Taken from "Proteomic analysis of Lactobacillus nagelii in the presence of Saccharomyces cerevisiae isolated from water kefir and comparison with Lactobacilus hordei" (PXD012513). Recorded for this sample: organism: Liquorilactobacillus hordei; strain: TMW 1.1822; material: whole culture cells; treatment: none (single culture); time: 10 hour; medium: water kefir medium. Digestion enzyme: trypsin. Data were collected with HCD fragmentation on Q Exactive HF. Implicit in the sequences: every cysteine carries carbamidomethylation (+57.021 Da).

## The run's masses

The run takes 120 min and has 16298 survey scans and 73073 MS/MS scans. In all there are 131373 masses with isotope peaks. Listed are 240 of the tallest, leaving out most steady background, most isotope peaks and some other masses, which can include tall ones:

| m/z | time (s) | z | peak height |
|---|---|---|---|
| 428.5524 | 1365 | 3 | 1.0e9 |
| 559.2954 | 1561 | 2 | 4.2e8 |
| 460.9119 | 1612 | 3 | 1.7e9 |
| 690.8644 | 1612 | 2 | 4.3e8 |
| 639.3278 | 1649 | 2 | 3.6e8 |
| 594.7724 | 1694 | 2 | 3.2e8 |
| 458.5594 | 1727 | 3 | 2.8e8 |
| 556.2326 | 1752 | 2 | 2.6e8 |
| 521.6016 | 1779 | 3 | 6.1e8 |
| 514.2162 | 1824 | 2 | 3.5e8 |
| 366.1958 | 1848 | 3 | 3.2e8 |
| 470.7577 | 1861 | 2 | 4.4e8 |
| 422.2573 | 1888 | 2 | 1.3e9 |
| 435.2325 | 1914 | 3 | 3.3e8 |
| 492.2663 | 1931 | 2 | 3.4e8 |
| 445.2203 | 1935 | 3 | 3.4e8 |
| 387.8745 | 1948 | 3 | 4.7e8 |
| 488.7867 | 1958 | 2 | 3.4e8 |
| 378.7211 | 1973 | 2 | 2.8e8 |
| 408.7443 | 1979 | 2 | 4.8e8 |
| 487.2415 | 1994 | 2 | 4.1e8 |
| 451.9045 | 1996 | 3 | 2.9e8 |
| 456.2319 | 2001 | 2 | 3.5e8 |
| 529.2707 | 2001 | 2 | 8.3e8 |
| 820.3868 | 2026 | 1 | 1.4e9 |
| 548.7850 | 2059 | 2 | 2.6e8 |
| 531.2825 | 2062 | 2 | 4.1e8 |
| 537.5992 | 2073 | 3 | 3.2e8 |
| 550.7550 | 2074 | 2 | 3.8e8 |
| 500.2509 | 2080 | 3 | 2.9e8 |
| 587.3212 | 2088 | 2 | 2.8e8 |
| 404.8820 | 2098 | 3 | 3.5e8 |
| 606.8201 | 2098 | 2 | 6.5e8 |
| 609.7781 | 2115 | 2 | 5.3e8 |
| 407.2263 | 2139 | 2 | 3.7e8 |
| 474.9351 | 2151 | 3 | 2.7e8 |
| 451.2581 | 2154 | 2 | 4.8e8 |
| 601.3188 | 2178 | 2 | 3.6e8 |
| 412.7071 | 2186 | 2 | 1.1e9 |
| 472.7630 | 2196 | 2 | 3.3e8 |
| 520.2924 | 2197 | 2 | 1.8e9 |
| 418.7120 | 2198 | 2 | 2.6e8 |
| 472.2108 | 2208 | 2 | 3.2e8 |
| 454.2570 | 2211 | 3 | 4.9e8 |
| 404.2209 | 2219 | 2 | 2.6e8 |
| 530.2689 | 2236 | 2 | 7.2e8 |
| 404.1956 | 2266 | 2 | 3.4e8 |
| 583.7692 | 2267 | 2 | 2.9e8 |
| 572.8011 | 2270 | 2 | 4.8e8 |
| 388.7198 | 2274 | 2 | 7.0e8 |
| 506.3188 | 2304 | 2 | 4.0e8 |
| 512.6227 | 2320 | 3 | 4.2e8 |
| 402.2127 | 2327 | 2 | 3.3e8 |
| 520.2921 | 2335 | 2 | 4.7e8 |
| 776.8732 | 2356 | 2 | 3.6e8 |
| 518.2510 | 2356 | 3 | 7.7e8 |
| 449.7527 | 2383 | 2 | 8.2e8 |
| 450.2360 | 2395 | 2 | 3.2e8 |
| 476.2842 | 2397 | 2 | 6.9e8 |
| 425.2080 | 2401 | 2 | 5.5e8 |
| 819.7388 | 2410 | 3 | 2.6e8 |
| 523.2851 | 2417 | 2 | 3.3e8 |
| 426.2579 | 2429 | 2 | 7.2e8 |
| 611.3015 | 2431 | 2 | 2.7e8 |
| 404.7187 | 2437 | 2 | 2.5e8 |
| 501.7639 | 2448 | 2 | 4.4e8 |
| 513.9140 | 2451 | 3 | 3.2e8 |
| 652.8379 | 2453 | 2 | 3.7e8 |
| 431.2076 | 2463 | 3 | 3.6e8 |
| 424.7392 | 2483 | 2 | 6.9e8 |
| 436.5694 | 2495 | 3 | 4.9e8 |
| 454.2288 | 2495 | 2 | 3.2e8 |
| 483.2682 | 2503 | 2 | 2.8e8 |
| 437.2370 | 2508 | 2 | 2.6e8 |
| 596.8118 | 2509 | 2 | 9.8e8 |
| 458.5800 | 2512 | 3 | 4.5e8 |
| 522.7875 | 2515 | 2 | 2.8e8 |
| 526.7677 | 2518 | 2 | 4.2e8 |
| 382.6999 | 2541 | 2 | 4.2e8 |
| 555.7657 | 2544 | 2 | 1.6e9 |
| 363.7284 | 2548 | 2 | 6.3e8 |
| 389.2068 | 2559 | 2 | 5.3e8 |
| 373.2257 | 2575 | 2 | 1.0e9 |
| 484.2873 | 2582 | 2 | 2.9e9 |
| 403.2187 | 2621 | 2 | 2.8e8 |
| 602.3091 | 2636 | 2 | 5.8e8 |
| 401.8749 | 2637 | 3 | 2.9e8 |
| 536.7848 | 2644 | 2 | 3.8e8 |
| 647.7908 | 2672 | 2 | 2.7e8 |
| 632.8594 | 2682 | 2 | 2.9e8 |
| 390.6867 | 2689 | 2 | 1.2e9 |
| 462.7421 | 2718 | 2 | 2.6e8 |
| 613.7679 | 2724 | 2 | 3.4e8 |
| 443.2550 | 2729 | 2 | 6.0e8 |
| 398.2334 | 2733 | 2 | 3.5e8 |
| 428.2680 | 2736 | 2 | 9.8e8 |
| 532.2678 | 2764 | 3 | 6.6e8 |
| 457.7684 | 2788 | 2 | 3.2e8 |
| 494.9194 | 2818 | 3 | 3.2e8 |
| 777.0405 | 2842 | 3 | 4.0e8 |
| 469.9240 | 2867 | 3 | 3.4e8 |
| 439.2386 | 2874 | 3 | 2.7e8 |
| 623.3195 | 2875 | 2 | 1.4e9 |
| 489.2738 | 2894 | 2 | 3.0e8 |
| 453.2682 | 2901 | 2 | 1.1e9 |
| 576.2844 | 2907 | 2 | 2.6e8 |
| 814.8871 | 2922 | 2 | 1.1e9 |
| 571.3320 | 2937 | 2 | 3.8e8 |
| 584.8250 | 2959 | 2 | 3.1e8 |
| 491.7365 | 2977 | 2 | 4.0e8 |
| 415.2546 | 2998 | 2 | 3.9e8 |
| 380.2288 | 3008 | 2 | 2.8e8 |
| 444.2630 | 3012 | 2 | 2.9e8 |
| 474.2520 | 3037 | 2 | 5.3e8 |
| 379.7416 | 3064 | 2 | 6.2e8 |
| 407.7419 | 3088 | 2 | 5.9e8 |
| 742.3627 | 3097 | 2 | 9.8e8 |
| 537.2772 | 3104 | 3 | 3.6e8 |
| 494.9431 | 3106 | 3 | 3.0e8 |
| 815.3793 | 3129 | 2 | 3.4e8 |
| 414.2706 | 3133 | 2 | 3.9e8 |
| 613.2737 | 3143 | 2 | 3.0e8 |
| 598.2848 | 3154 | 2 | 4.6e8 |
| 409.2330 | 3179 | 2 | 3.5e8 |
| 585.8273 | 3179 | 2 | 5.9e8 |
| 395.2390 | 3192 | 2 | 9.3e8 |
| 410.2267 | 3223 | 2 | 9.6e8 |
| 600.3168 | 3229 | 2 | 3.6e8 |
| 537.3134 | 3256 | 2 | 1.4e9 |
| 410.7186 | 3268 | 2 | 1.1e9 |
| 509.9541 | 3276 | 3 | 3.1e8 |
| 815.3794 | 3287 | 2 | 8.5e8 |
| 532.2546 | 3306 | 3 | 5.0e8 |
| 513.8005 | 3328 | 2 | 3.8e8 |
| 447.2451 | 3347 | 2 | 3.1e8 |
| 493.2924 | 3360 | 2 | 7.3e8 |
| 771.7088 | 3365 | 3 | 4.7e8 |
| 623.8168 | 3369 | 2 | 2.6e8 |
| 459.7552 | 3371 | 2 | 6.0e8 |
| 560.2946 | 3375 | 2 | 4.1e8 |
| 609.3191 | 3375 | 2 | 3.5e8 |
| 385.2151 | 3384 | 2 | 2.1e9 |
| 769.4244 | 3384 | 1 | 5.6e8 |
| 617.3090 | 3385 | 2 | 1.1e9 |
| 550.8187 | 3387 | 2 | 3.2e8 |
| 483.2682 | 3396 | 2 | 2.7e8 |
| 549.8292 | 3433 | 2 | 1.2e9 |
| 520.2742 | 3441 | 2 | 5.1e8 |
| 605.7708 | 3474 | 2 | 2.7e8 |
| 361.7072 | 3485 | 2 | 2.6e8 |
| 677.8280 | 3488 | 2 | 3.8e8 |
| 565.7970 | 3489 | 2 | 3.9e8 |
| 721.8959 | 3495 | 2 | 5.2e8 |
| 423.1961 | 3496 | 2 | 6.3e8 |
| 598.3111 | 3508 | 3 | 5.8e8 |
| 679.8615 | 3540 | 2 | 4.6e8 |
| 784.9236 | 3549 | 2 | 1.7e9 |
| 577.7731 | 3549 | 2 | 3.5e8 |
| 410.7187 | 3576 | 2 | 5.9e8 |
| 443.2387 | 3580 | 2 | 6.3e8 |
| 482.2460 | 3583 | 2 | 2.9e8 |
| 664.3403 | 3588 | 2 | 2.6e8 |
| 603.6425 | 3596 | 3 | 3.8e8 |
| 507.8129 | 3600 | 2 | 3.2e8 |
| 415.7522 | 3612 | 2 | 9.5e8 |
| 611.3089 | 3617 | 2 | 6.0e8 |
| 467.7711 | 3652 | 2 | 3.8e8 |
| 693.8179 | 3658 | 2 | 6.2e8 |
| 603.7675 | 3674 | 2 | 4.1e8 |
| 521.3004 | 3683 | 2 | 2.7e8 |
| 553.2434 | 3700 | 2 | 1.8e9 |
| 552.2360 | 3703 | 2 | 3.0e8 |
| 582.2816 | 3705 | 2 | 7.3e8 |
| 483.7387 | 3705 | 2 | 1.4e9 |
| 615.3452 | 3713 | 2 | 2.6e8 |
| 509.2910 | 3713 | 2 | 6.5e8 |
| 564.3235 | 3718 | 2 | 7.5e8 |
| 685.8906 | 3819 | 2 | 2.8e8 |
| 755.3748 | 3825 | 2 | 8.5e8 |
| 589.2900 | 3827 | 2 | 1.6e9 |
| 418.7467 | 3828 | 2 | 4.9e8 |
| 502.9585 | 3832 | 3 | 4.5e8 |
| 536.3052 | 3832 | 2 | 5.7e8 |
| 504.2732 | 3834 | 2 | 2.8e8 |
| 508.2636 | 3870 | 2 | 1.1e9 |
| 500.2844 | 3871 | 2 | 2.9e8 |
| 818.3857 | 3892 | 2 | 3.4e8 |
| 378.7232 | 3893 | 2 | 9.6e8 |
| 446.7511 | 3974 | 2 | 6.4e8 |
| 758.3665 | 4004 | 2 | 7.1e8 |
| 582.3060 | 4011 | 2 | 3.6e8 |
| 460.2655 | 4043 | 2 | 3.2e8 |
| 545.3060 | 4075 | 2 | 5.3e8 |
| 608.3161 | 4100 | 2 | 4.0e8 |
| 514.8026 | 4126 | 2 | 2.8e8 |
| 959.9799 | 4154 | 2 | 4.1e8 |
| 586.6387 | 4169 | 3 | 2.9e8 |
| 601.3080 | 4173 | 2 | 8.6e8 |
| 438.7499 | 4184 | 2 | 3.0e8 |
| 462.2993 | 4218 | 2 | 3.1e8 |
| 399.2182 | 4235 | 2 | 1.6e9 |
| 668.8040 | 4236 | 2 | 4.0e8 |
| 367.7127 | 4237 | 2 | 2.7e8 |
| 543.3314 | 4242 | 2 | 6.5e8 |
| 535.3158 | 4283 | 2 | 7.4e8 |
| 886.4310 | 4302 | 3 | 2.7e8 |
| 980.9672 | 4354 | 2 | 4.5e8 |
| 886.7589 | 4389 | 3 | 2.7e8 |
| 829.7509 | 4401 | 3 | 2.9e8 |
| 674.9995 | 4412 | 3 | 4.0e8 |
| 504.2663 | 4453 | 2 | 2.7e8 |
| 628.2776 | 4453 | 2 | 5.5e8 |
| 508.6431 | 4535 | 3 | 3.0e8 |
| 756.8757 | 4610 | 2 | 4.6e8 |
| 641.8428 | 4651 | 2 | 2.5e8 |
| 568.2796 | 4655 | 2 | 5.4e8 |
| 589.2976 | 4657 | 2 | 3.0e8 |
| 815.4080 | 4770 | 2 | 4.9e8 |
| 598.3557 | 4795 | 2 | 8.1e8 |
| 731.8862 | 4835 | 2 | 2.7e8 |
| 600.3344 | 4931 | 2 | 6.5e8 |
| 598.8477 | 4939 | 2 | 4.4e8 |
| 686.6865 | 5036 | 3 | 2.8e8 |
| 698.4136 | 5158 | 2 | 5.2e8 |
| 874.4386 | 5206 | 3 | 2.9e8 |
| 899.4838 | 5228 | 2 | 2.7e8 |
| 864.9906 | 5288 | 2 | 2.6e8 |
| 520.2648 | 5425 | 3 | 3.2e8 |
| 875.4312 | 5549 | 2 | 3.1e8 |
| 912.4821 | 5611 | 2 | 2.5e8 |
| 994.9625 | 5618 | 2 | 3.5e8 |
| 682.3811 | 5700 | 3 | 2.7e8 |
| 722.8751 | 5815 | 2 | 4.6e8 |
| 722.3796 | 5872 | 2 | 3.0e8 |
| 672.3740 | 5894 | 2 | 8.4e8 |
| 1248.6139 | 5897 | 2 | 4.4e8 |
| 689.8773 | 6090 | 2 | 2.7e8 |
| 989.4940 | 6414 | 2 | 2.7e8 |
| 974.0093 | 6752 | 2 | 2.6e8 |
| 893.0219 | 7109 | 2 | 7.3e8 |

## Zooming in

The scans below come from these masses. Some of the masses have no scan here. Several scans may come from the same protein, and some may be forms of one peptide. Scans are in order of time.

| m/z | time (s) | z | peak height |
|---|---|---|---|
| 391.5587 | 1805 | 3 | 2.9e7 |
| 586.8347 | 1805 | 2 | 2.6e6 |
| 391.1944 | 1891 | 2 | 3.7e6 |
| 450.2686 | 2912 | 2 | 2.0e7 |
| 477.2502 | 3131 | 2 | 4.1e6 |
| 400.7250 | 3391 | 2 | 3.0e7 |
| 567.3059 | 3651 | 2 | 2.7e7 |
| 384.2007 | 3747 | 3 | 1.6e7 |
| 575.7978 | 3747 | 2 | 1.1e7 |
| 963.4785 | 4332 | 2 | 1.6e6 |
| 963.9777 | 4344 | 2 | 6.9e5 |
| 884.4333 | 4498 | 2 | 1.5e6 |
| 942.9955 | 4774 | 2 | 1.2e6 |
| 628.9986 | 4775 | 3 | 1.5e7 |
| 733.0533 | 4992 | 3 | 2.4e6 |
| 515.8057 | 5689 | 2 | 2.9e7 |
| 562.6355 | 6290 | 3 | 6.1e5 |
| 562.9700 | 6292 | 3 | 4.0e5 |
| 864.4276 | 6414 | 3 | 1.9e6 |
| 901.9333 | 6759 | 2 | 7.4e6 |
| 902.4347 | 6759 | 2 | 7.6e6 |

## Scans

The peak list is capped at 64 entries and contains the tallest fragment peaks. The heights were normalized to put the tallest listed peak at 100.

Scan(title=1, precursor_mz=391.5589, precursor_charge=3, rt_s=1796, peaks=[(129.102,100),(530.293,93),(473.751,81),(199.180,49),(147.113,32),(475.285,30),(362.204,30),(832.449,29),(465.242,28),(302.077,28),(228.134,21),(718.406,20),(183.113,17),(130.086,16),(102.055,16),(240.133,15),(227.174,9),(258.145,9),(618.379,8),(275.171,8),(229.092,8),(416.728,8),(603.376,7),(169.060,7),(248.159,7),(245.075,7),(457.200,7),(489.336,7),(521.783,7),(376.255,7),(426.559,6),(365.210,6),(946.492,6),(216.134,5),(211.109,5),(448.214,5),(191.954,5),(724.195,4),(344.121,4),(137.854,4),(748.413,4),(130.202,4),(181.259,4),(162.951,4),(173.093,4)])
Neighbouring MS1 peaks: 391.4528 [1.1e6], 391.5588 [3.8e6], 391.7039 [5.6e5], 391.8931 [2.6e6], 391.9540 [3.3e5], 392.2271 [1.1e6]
Peak labels:
147.113	y1
275.171	y2
362.204	y3
475.285	y4
603.376	y5
718.406	y6
832.449	y7
416.728	y7 2+
946.492	y8
473.751	y8 2+
530.293	y9 2+
227.174	b2
129.102	y1-H2O
130.086	y1-NH3
258.145	y2-NH3
173.093	y3-NH3 2+
521.783	y9-NH3 2+
199.180	a2
228.134	int. LN
229.092	int. NN
344.121	int. NND
457.200	int. LNND
Proposed peptides:
1. ILNNDKLSQK - very high
Protein: Threonine synthase (BSQ49_00340, A0A3S6QLX5, Liquorilactobacillus hordei)

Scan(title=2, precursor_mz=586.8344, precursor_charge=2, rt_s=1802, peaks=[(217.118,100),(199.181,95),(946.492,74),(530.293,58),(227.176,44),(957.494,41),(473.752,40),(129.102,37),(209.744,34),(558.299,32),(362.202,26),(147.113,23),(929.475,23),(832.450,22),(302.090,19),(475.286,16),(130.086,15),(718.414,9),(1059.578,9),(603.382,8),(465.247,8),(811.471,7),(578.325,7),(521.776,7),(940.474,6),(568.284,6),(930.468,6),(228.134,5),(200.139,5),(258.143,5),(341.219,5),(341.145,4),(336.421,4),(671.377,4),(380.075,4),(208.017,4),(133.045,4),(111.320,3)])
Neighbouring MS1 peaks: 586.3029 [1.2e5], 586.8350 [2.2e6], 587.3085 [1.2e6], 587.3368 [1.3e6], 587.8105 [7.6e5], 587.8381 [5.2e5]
The same neutral mass as scan 1, at another charge and at about the same time. Recurring here: scan 1's y3, y4, y5, y6, y7, y8, y8 2+ and y9 2+.
Peak labels:
147.113	y1
362.202	y3
475.286	y4
603.382	y5
718.414	y6
832.450	y7
946.492	y8
473.752	y8 2+
1059.578	y9
530.293	y9 2+
227.176	b2
341.219	b3
811.471	b7
129.102	y1-H2O
130.086	y1-NH3
258.143	y2-NH3
929.475	y8-NH3
521.776	y9-NH3 2+
199.181	a2
578.325	prec-NH3 2+
200.139	int. LN-CO
228.134	int. LN
Proposed peptides:
1. ILNNDKLSQK - very high
Protein: Threonine synthase (BSQ49_00340, A0A3S6QLX5, Liquorilactobacillus hordei)

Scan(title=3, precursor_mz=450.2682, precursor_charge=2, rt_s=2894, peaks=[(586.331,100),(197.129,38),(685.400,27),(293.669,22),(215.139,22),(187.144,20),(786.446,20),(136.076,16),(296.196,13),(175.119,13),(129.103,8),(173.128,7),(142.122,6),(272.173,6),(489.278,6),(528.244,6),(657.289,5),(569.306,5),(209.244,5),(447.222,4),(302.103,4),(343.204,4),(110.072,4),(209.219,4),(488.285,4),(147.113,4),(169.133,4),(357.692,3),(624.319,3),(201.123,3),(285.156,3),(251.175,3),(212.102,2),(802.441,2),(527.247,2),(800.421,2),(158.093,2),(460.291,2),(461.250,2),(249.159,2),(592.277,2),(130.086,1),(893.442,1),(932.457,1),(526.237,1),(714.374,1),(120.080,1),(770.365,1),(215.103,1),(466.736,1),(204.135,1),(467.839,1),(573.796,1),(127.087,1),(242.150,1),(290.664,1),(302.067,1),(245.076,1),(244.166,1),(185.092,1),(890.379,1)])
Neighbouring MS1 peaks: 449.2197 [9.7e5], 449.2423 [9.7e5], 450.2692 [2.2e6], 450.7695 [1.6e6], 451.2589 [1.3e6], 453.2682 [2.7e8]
Peak labels:
175.119	y1
489.278	y4
586.331	y5
293.669	y5 2+
685.400	y6
343.204	y6 2+
786.446	y7
215.139	b2
158.093	y1-NH3
569.306	y5-NH3
285.156	y5-NH3 2+
197.129	b2-H2O
296.196	b3-H2O
187.144	a2
173.128	int. TV-CO
201.123	int. TV
212.102	int. PN
Proposed peptides:
1. ITVPNTVR - very high
Protein: Redox-sensing transcriptional repressor Rex (rex, A0A3S6QMQ9, Liquorilactobacillus hordei)

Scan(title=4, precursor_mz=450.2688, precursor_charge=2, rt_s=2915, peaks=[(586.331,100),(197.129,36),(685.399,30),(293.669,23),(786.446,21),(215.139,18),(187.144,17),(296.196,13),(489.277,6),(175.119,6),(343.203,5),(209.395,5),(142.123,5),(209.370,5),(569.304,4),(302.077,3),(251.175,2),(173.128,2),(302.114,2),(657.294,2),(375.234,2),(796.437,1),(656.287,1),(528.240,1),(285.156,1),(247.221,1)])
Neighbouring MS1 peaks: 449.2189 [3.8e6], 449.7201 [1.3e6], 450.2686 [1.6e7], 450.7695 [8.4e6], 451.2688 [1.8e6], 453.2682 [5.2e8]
Same precursor as scan 3 and at about the same time. Shared peaks include scan 3's b2, y1, y4, y5, y5 2+, y6, y6 2+ and y7.
Peak labels:
175.119	y1
375.234	y3
489.277	y4
586.331	y5
293.669	y5 2+
685.399	y6
343.203	y6 2+
786.446	y7
215.139	b2
569.304	y5-NH3
285.156	y5-NH3 2+
197.129	b2-H2O
296.196	b3-H2O
187.144	a2
Proposed peptides:
1. ITVPNTVR - very high
Protein: Redox-sensing transcriptional repressor Rex (rex, A0A3S6QMQ9, Liquorilactobacillus hordei)

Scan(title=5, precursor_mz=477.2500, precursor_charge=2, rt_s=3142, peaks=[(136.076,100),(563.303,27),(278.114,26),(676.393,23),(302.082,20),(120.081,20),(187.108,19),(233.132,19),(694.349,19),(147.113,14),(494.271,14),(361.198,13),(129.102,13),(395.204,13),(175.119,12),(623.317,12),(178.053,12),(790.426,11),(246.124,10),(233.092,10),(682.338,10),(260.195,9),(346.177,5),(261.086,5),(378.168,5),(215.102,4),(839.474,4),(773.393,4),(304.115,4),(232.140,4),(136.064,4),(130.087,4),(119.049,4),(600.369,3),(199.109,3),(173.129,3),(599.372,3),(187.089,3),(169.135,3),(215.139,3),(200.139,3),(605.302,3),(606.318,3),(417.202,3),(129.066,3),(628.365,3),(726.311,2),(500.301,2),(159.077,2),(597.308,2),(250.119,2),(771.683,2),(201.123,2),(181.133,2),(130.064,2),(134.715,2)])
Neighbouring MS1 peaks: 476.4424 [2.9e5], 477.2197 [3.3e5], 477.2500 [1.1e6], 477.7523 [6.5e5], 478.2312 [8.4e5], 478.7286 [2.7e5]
Peak labels:
147.113	y1
260.195	y2
563.303	y5
676.393	y6
790.426	y7
278.114	b2
129.102	y1-H2O
130.087	y1-NH3
773.393	y7-NH3
261.086	b2-NH3
250.119	a2
173.129	int. IS-CO
201.123	int. IS
304.115	int. SSE
136.076	Imm-Y
Proposed peptides:
1. YNISSEIK - very high
Protein: Threonine synthase (BSQ49_00340, A0A3S6QLX5, Liquorilactobacillus hordei)

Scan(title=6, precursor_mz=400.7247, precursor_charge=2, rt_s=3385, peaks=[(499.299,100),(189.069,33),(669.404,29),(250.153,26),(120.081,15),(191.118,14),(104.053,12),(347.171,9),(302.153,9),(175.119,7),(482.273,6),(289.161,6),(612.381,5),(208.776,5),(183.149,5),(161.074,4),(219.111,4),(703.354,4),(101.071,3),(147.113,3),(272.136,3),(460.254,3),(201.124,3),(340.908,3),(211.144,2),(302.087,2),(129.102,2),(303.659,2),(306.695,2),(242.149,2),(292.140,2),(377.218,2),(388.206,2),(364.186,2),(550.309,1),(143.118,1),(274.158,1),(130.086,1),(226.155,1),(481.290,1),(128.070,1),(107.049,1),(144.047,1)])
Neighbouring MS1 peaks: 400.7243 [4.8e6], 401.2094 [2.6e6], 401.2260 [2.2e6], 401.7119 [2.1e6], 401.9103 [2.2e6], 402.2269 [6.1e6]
Peak labels:
175.119	y1
289.161	y2
499.299	y4
250.153	y4 2+
612.381	y5
306.695	y5 2+
669.404	y6
189.069	b2
302.153	b3
272.136	y2-NH3
481.290	y4-H2O
482.273	y4-NH3
161.074	a2
274.158	a3
183.149	int. LP-CO
211.144	int. LP
104.053	Imm-M
Proposed peptides:
1. MGLPINR - very high
Protein: Threonine synthase (BSQ49_00340, A0A3S6QLX5, Liquorilactobacillus hordei)

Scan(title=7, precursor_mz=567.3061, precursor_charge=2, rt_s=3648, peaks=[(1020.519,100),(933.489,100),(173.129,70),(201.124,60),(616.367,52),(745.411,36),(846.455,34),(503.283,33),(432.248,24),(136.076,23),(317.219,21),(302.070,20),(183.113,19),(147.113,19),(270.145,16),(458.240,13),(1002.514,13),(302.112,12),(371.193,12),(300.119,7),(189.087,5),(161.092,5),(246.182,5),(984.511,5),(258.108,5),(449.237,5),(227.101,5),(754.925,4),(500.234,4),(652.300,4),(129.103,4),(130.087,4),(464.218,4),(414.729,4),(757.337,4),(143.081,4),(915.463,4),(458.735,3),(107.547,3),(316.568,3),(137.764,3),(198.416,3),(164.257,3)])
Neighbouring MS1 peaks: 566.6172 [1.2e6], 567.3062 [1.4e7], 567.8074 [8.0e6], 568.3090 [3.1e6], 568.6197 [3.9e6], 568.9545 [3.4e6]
Peak labels:
147.113	y1
246.182	y2
317.219	y3
432.248	y4
503.283	y5
616.367	y6
745.411	y7
846.455	y8
933.489	y9
1020.519	y10
201.124	b2
129.103	y1-H2O
130.087	y1-NH3
414.729	y8-H2O 2+
458.240	y9-H2O 2+
458.735	y9-NH3 2+
1002.514	y10-H2O
183.113	b2-H2O
270.145	b3-H2O
371.193	b4-H2O
500.234	b5-H2O
173.129	a2
161.092	int. ST-CO
189.087	int. ST
258.108	int. ADA
Proposed peptides:
1. ISSTELADAVK - very high
Protein: Redox-sensing transcriptional repressor Rex (rex, A0A3S6QMQ9, Liquorilactobacillus hordei)

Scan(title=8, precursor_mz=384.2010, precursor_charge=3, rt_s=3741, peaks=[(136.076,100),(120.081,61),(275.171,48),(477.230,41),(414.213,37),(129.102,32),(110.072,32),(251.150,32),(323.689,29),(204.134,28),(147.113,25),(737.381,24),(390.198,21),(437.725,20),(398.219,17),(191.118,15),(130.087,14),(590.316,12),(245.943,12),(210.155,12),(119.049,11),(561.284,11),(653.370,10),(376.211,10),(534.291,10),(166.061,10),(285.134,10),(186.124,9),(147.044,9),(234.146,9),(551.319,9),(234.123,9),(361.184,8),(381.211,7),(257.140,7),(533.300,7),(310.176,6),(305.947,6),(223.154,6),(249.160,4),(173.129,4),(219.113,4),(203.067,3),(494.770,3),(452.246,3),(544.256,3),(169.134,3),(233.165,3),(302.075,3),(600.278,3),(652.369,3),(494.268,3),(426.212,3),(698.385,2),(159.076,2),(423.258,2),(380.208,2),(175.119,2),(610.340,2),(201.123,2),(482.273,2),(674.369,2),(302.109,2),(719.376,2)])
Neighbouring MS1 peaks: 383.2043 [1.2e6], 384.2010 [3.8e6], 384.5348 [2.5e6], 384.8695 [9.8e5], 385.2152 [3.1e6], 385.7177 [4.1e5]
Peak labels:
147.113	y1
204.134	y2
275.171	y3
390.198	y4
477.230	y5
590.316	y6
737.381	y7
437.725	y8 2+
494.268	y9 2+
414.213	b3
561.284	b4
674.369	b5
129.102	y1-H2O
130.087	y1-NH3
186.124	y2-H2O
719.376	y7-H2O
249.160	a2
173.129	int. LS-CO
201.123	int. LS
203.067	int. SD
223.154	int. LH-CO
251.150	int. LH
257.140	int. HF-CO
285.134	int. HF
398.219	int. LHF
110.072	Imm-H
120.081	Imm-F
136.076	Imm-Y
494.770	y9 2+ isotope
Proposed peptides:
1. YLHFLSDAGK - very high
Protein: Redox-sensing transcriptional repressor Rex (rex, A0A3S6QMQ9, Liquorilactobacillus hordei)

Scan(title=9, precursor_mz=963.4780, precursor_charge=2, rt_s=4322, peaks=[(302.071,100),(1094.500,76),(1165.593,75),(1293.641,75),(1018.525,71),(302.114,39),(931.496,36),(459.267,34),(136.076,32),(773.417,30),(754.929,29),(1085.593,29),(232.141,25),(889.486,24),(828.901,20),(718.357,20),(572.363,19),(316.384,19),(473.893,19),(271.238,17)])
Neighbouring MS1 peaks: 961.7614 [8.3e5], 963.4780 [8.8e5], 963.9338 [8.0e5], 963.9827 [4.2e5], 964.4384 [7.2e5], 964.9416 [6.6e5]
Peak labels:
232.141	y2
459.267	y4
773.417	y7
931.496	y9
1018.525	y10
1165.593	y11
1293.641	y12
136.076	Imm-Y
Proposed peptides:
1. LANGNYQFSSANSINIGR - high
Protein: Threonine synthase (BSQ49_00340, A0A3S6QLX5, Liquorilactobacillus hordei)

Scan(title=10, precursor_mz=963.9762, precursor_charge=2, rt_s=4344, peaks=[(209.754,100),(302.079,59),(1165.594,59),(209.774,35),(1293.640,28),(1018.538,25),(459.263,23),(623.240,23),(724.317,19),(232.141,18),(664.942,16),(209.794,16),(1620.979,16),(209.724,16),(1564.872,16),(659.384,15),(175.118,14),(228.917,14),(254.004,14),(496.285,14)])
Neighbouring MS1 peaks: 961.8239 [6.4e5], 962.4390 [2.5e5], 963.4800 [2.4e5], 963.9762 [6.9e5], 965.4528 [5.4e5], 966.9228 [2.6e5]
Peak labels:
175.118	y1
232.141	y2
459.263	y4
659.384	y6
1018.538	y10
1165.594	y11
1293.640	y12
Proposed peptides:
1. LANGNYQFSSANSINIGR isolated at M+1 - moderate
2. LAN[+0.9840]GNYQFSSANSINIGR - very low
A deamidated peptide is hard to tell from a heavier isotope of the unmodified one.
Protein: Threonine synthase (BSQ49_00340, A0A3S6QLX5, Liquorilactobacillus hordei)

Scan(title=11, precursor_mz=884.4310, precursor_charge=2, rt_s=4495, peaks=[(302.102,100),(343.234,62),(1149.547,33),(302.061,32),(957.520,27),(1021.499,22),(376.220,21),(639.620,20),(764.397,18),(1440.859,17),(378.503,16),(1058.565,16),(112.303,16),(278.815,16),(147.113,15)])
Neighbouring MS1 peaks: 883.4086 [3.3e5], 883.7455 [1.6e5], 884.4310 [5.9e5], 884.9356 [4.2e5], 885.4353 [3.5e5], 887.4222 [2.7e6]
Peak labels:
147.113	y1
376.220	y3
764.397	y6
1021.499	y8
Proposed peptides:
1. DGVSFIQEQQM[+15.9949]LTQK - high
Protein: Threonine synthase (BSQ49_00340, A0A3S6QLX5, Liquorilactobacillus hordei)

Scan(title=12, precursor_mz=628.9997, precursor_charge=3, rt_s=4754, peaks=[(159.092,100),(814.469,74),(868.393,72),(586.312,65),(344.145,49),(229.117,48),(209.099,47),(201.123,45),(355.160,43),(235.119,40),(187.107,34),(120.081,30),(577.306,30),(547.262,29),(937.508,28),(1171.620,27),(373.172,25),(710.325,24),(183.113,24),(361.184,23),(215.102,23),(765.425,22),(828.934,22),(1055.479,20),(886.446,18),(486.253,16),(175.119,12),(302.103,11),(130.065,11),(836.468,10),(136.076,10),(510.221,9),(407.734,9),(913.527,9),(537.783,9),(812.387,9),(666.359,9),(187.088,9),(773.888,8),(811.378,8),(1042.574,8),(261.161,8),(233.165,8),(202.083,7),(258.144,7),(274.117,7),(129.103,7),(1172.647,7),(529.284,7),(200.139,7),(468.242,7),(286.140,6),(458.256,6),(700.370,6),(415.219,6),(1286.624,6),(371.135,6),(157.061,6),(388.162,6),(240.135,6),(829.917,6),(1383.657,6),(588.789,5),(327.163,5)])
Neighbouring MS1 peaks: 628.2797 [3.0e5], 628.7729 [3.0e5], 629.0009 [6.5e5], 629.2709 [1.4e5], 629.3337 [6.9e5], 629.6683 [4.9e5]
Peak labels:
175.119	y1
666.359	y6
765.425	y7
836.468	y8
937.508	y9
537.783	y10 2+
1171.620	y11
586.312	y11 2+
1286.624	y12
700.370	y13 2+
828.934	y16 2+
886.446	y17 2+
229.117	b2
286.140	b3
373.172	b4
486.253	b5
577.306	y5-H2O
529.284	y10-NH3 2+
355.160	b4-H2O
468.242	b5-H2O
201.123	a2
258.144	a3
136.076	Imm-Y
Proposed peptides:
1. IDGSIIDPHTAVASYVAR - very high
Protein: Threonine synthase (BSQ49_00340, A0A3S6QLX5, Liquorilactobacillus hordei)

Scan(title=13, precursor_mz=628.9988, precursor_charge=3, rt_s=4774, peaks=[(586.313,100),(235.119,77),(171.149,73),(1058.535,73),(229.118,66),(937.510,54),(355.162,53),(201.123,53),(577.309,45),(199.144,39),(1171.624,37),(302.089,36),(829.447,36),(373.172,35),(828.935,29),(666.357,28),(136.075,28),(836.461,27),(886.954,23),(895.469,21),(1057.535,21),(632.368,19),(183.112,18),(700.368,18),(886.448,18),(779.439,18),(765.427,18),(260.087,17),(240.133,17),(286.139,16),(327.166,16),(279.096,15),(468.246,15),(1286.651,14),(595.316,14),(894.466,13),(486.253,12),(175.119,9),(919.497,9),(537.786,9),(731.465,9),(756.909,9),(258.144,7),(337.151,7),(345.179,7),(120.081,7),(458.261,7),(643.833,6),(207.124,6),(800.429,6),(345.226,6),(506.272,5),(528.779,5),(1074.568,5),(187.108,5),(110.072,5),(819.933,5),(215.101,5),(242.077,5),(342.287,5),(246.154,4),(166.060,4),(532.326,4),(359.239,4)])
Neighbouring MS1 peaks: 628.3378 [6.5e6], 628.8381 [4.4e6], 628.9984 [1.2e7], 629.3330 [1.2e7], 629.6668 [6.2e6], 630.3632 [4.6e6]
The same precursor as scan 12 and at about the same time. The peaks in common include scan 12's y9, y10 2+, y11, y11 2+, y12, y13 2+, y16 2+ and y17 2+.
Peak labels:
175.119	y1
246.154	y2
345.226	y3
595.316	y5
666.357	y6
765.427	y7
836.461	y8
937.510	y9
1074.568	y10
537.786	y10 2+
1171.624	y11
586.313	y11 2+
1286.651	y12
643.833	y12 2+
700.368	y13 2+
756.909	y14 2+
800.429	y15 2+
828.935	y16 2+
886.448	y17 2+
229.118	b2
286.139	b3
373.172	b4
486.253	b5
577.309	y5-H2O
919.497	y9-H2O
1057.535	y10-NH3
528.779	y10-H2O 2+
819.933	y16-H2O 2+
355.162	b4-H2O
468.246	b5-H2O
201.123	a2
258.144	a3
345.179	a4
458.261	a5
207.124	int. PH-CO
235.119	int. PH
242.077	int. DGS-H2O
260.087	int. DGS
506.272	int. PHTAV
110.072	Imm-H
136.075	Imm-Y
886.954	y17 2+ isotope
Proposed peptides:
1. IDGSIIDPHTAVASYVAR - very high
Protein: Threonine synthase (BSQ49_00340, A0A3S6QLX5, Liquorilactobacillus hordei)

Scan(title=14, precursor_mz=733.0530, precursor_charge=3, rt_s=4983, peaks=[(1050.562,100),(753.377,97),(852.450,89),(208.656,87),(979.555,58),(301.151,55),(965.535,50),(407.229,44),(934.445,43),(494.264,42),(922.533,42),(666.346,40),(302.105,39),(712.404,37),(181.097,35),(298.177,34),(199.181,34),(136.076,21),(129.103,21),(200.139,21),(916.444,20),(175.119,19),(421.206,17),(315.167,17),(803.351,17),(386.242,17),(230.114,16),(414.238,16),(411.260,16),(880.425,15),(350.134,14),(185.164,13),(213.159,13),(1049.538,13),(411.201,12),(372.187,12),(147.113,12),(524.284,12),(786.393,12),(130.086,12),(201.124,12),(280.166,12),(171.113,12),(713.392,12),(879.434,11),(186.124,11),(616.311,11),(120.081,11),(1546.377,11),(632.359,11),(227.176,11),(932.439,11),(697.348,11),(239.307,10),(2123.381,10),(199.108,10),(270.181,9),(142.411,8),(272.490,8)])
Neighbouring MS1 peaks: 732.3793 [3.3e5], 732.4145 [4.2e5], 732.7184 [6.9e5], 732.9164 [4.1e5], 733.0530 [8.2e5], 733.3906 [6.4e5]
Peak labels:
147.113	y1
407.229	y3
494.264	y4
666.346	y6
753.377	y7
852.450	y8
965.535	y9
421.206	b3
934.445	b8
616.311	b11 2+
129.103	y1-H2O
130.086	y1-NH3
524.284	y10-NH3 2+
803.351	b7-H2O
916.444	b8-H2O
713.392	b13-H2O 2+
280.166	int. PTV-H2O
298.177	int. PTV
411.260	int. IPTV
136.076	Imm-Y
Proposed peptides:
1. EKYPDSTIPTVIVSTASPYK isolated at M+1 - high
Protein: Threonine synthase (BSQ49_00340, A0A3S6QLX5, Liquorilactobacillus hordei)

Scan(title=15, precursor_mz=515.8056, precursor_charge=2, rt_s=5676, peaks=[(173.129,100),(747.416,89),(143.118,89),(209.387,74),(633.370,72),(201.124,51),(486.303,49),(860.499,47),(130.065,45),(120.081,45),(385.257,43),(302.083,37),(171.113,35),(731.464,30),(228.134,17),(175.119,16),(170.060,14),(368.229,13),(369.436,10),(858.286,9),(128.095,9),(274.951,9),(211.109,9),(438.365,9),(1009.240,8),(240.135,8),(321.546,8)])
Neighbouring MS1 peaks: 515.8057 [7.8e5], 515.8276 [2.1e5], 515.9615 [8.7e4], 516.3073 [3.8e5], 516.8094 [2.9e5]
Peak labels:
175.119	y1
385.257	y3
486.303	y4
633.370	y5
747.416	y6
860.499	y7
171.113	b2
368.229	y3-NH3
143.118	a2
228.134	int. LN
120.081	Imm-F
Proposed peptides:
1. GILNFTPLR - very high
Protein: Redox-sensing transcriptional repressor Rex (rex, A0A3S6QMQ9, Liquorilactobacillus hordei)

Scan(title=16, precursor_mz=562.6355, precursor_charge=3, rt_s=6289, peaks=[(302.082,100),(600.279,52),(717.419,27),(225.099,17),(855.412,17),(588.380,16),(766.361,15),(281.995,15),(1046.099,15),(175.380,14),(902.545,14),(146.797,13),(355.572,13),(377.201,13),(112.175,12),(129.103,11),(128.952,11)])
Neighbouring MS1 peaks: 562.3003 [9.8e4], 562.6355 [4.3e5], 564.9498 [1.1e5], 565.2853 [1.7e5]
Peak labels:
588.380	y5
717.419	y6
225.099	b2
600.279	b5
855.412	b8
129.103	y1-H2O
766.361	b7-H2O
Proposed peptides:
1. SHVEFPSAIEQLLSK isolated at M+1 - high
Protein: Threonine synthase (BSQ49_00340, A0A3S6QLX5, Liquorilactobacillus hordei)

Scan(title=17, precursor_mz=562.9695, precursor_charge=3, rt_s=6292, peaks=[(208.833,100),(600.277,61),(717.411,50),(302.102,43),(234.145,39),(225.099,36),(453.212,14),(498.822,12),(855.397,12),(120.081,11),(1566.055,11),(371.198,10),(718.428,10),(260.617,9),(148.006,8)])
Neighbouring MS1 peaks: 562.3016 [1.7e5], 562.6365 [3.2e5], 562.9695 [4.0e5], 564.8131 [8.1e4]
Peak labels:
234.145	y2
717.411	y6
225.099	b2
453.212	b4
600.277	b5
855.397	b8
120.081	Imm-F
Proposed peptides:
1. SHVEFPSAIEQLLSK isolated at M+2 - high
Protein: Threonine synthase (BSQ49_00340, A0A3S6QLX5, Liquorilactobacillus hordei)

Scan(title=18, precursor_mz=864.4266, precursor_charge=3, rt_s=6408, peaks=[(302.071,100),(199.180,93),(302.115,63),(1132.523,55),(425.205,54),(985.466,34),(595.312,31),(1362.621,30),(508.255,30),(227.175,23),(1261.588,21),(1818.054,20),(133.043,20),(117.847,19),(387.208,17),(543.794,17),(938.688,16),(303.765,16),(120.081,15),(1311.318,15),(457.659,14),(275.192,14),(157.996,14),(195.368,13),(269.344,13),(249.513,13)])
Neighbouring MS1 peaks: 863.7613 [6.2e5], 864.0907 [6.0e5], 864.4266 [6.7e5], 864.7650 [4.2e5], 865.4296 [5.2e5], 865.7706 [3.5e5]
Peak labels:
425.205	y3
595.312	y5
985.466	y8
1132.523	y9
1261.588	y10
1362.621	y11
227.175	b2
387.208	b3
508.255	b9 2+
199.180	a2
120.081	Imm-F
133.043	Imm-C(cam)
Proposed peptides:
1. LLCASNKNNVLTEFFNEGIYDK isolated at M+2 - high
Protein: Threonine synthase (BSQ49_00340, A0A3S6QLX5, Liquorilactobacillus hordei)

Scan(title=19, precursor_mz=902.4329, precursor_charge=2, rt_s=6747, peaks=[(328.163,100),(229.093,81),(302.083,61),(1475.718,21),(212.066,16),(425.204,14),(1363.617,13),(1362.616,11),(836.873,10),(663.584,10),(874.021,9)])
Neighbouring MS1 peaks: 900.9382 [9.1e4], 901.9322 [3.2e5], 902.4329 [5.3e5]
Peak labels:
425.204	y3
1362.616	y11
1475.718	y12
229.093	b2
328.163	b3
212.066	b2-NH3
1363.617	y11 isotope
Proposed peptides:
1. NNVLTEFFNEGIYDK isolated at M+1 - high
Protein: Threonine synthase (BSQ49_00340, A0A3S6QLX5, Liquorilactobacillus hordei)

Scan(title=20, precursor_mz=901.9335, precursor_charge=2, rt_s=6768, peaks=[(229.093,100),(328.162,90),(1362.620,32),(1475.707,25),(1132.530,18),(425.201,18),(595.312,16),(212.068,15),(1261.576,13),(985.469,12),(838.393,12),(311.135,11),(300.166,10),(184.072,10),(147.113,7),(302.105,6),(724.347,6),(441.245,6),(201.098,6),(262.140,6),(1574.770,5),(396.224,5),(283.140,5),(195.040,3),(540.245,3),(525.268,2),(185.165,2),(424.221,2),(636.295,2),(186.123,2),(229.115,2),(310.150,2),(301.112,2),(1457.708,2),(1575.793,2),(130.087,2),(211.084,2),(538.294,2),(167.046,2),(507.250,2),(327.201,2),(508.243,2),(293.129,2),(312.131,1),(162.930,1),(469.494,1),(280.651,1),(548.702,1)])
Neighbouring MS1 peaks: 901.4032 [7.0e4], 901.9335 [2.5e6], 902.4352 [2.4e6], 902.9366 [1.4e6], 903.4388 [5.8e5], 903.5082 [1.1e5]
Peak labels:
147.113	y1
262.140	y2
425.201	y3
538.294	y4
595.312	y5
724.347	y6
838.393	y7
985.469	y8
1132.530	y9
1261.576	y10
1362.620	y11
1475.707	y12
1574.770	y13
229.093	b2
328.162	b3
441.245	b4
130.087	y1-NH3
1457.708	y12-H2O
211.084	b2-H2O
212.068	b2-NH3
310.150	b3-H2O
311.135	b3-NH3
424.221	b4-NH3
525.268	b5-NH3
201.098	a2
300.166	a3
301.112	int. NEG
327.201	int. NVL
Proposed peptides:
1. NNVLTEFFNEGIYDK - very high
Protein: Threonine synthase (BSQ49_00340, A0A3S6QLX5, Liquorilactobacillus hordei)

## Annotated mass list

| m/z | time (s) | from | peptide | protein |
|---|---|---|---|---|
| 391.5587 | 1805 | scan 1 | ILNNDKLSQK | Threonine synthase (A0A3S6QLX5) |
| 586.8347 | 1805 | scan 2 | ILNNDKLSQK | Threonine synthase (A0A3S6QLX5) |
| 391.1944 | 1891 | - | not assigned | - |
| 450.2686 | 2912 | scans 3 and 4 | ITVPNTVR | rex |
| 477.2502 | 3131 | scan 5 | YNISSEIK | Threonine synthase (A0A3S6QLX5) |
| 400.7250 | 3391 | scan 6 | MGLPINR | Threonine synthase (A0A3S6QLX5) |
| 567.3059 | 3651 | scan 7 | ISSTELADAVK | rex |
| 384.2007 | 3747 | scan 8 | YLHFLSDAGK | rex |
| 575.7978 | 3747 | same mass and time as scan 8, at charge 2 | YLHFLSDAGK | rex |
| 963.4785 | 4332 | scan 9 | LANGNYQFSSANSINIGR | Threonine synthase (A0A3S6QLX5) |
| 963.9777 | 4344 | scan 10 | LANGNYQFSSANSINIGR isolated at M+1 (uncertain) | Threonine synthase (A0A3S6QLX5) |
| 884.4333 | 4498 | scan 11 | DGVSFIQEQQM[+15.9949]LTQK | Threonine synthase (A0A3S6QLX5) |
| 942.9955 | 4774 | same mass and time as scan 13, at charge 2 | IDGSIIDPHTAVASYVAR | Threonine synthase (A0A3S6QLX5) |
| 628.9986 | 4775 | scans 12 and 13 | IDGSIIDPHTAVASYVAR | Threonine synthase (A0A3S6QLX5) |
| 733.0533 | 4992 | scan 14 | EKYPDSTIPTVIVSTASPYK isolated at M+1 | Threonine synthase (A0A3S6QLX5) |
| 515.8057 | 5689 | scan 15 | GILNFTPLR | rex |
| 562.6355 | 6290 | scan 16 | SHVEFPSAIEQLLSK isolated at M+1 | Threonine synthase (A0A3S6QLX5) |
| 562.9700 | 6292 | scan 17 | SHVEFPSAIEQLLSK isolated at M+2 | Threonine synthase (A0A3S6QLX5) |
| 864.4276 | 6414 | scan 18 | LLCASNKNNVLTEFFNEGIYDK isolated at M+2 | Threonine synthase (A0A3S6QLX5) |
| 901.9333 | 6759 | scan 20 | NNVLTEFFNEGIYDK | Threonine synthase (A0A3S6QLX5) |
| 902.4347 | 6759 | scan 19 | NNVLTEFFNEGIYDK isolated at M+1 | Threonine synthase (A0A3S6QLX5) |

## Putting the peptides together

- Scans 1, 2, 5, 6, 9, 10, 11, 12, 13, 14, 16, 17, 18, 19 and 20: 10 peptides of Threonine synthase (BSQ49_00340, A0A3S6QLX5, Liquorilactobacillus hordei). These scans cover residues 170-184, 207-234, 282-310, 358-365, 391-408, 412-431 and 461-475 of its 500 residues.
- Scans 3, 4, 7, 8 and 15: 4 peptides of Redox-sensing transcriptional repressor Rex (rex, A0A3S6QMQ9, Liquorilactobacillus hordei). These scans cover residues 20-29, 32-42 and 172-188 of its 217 residues.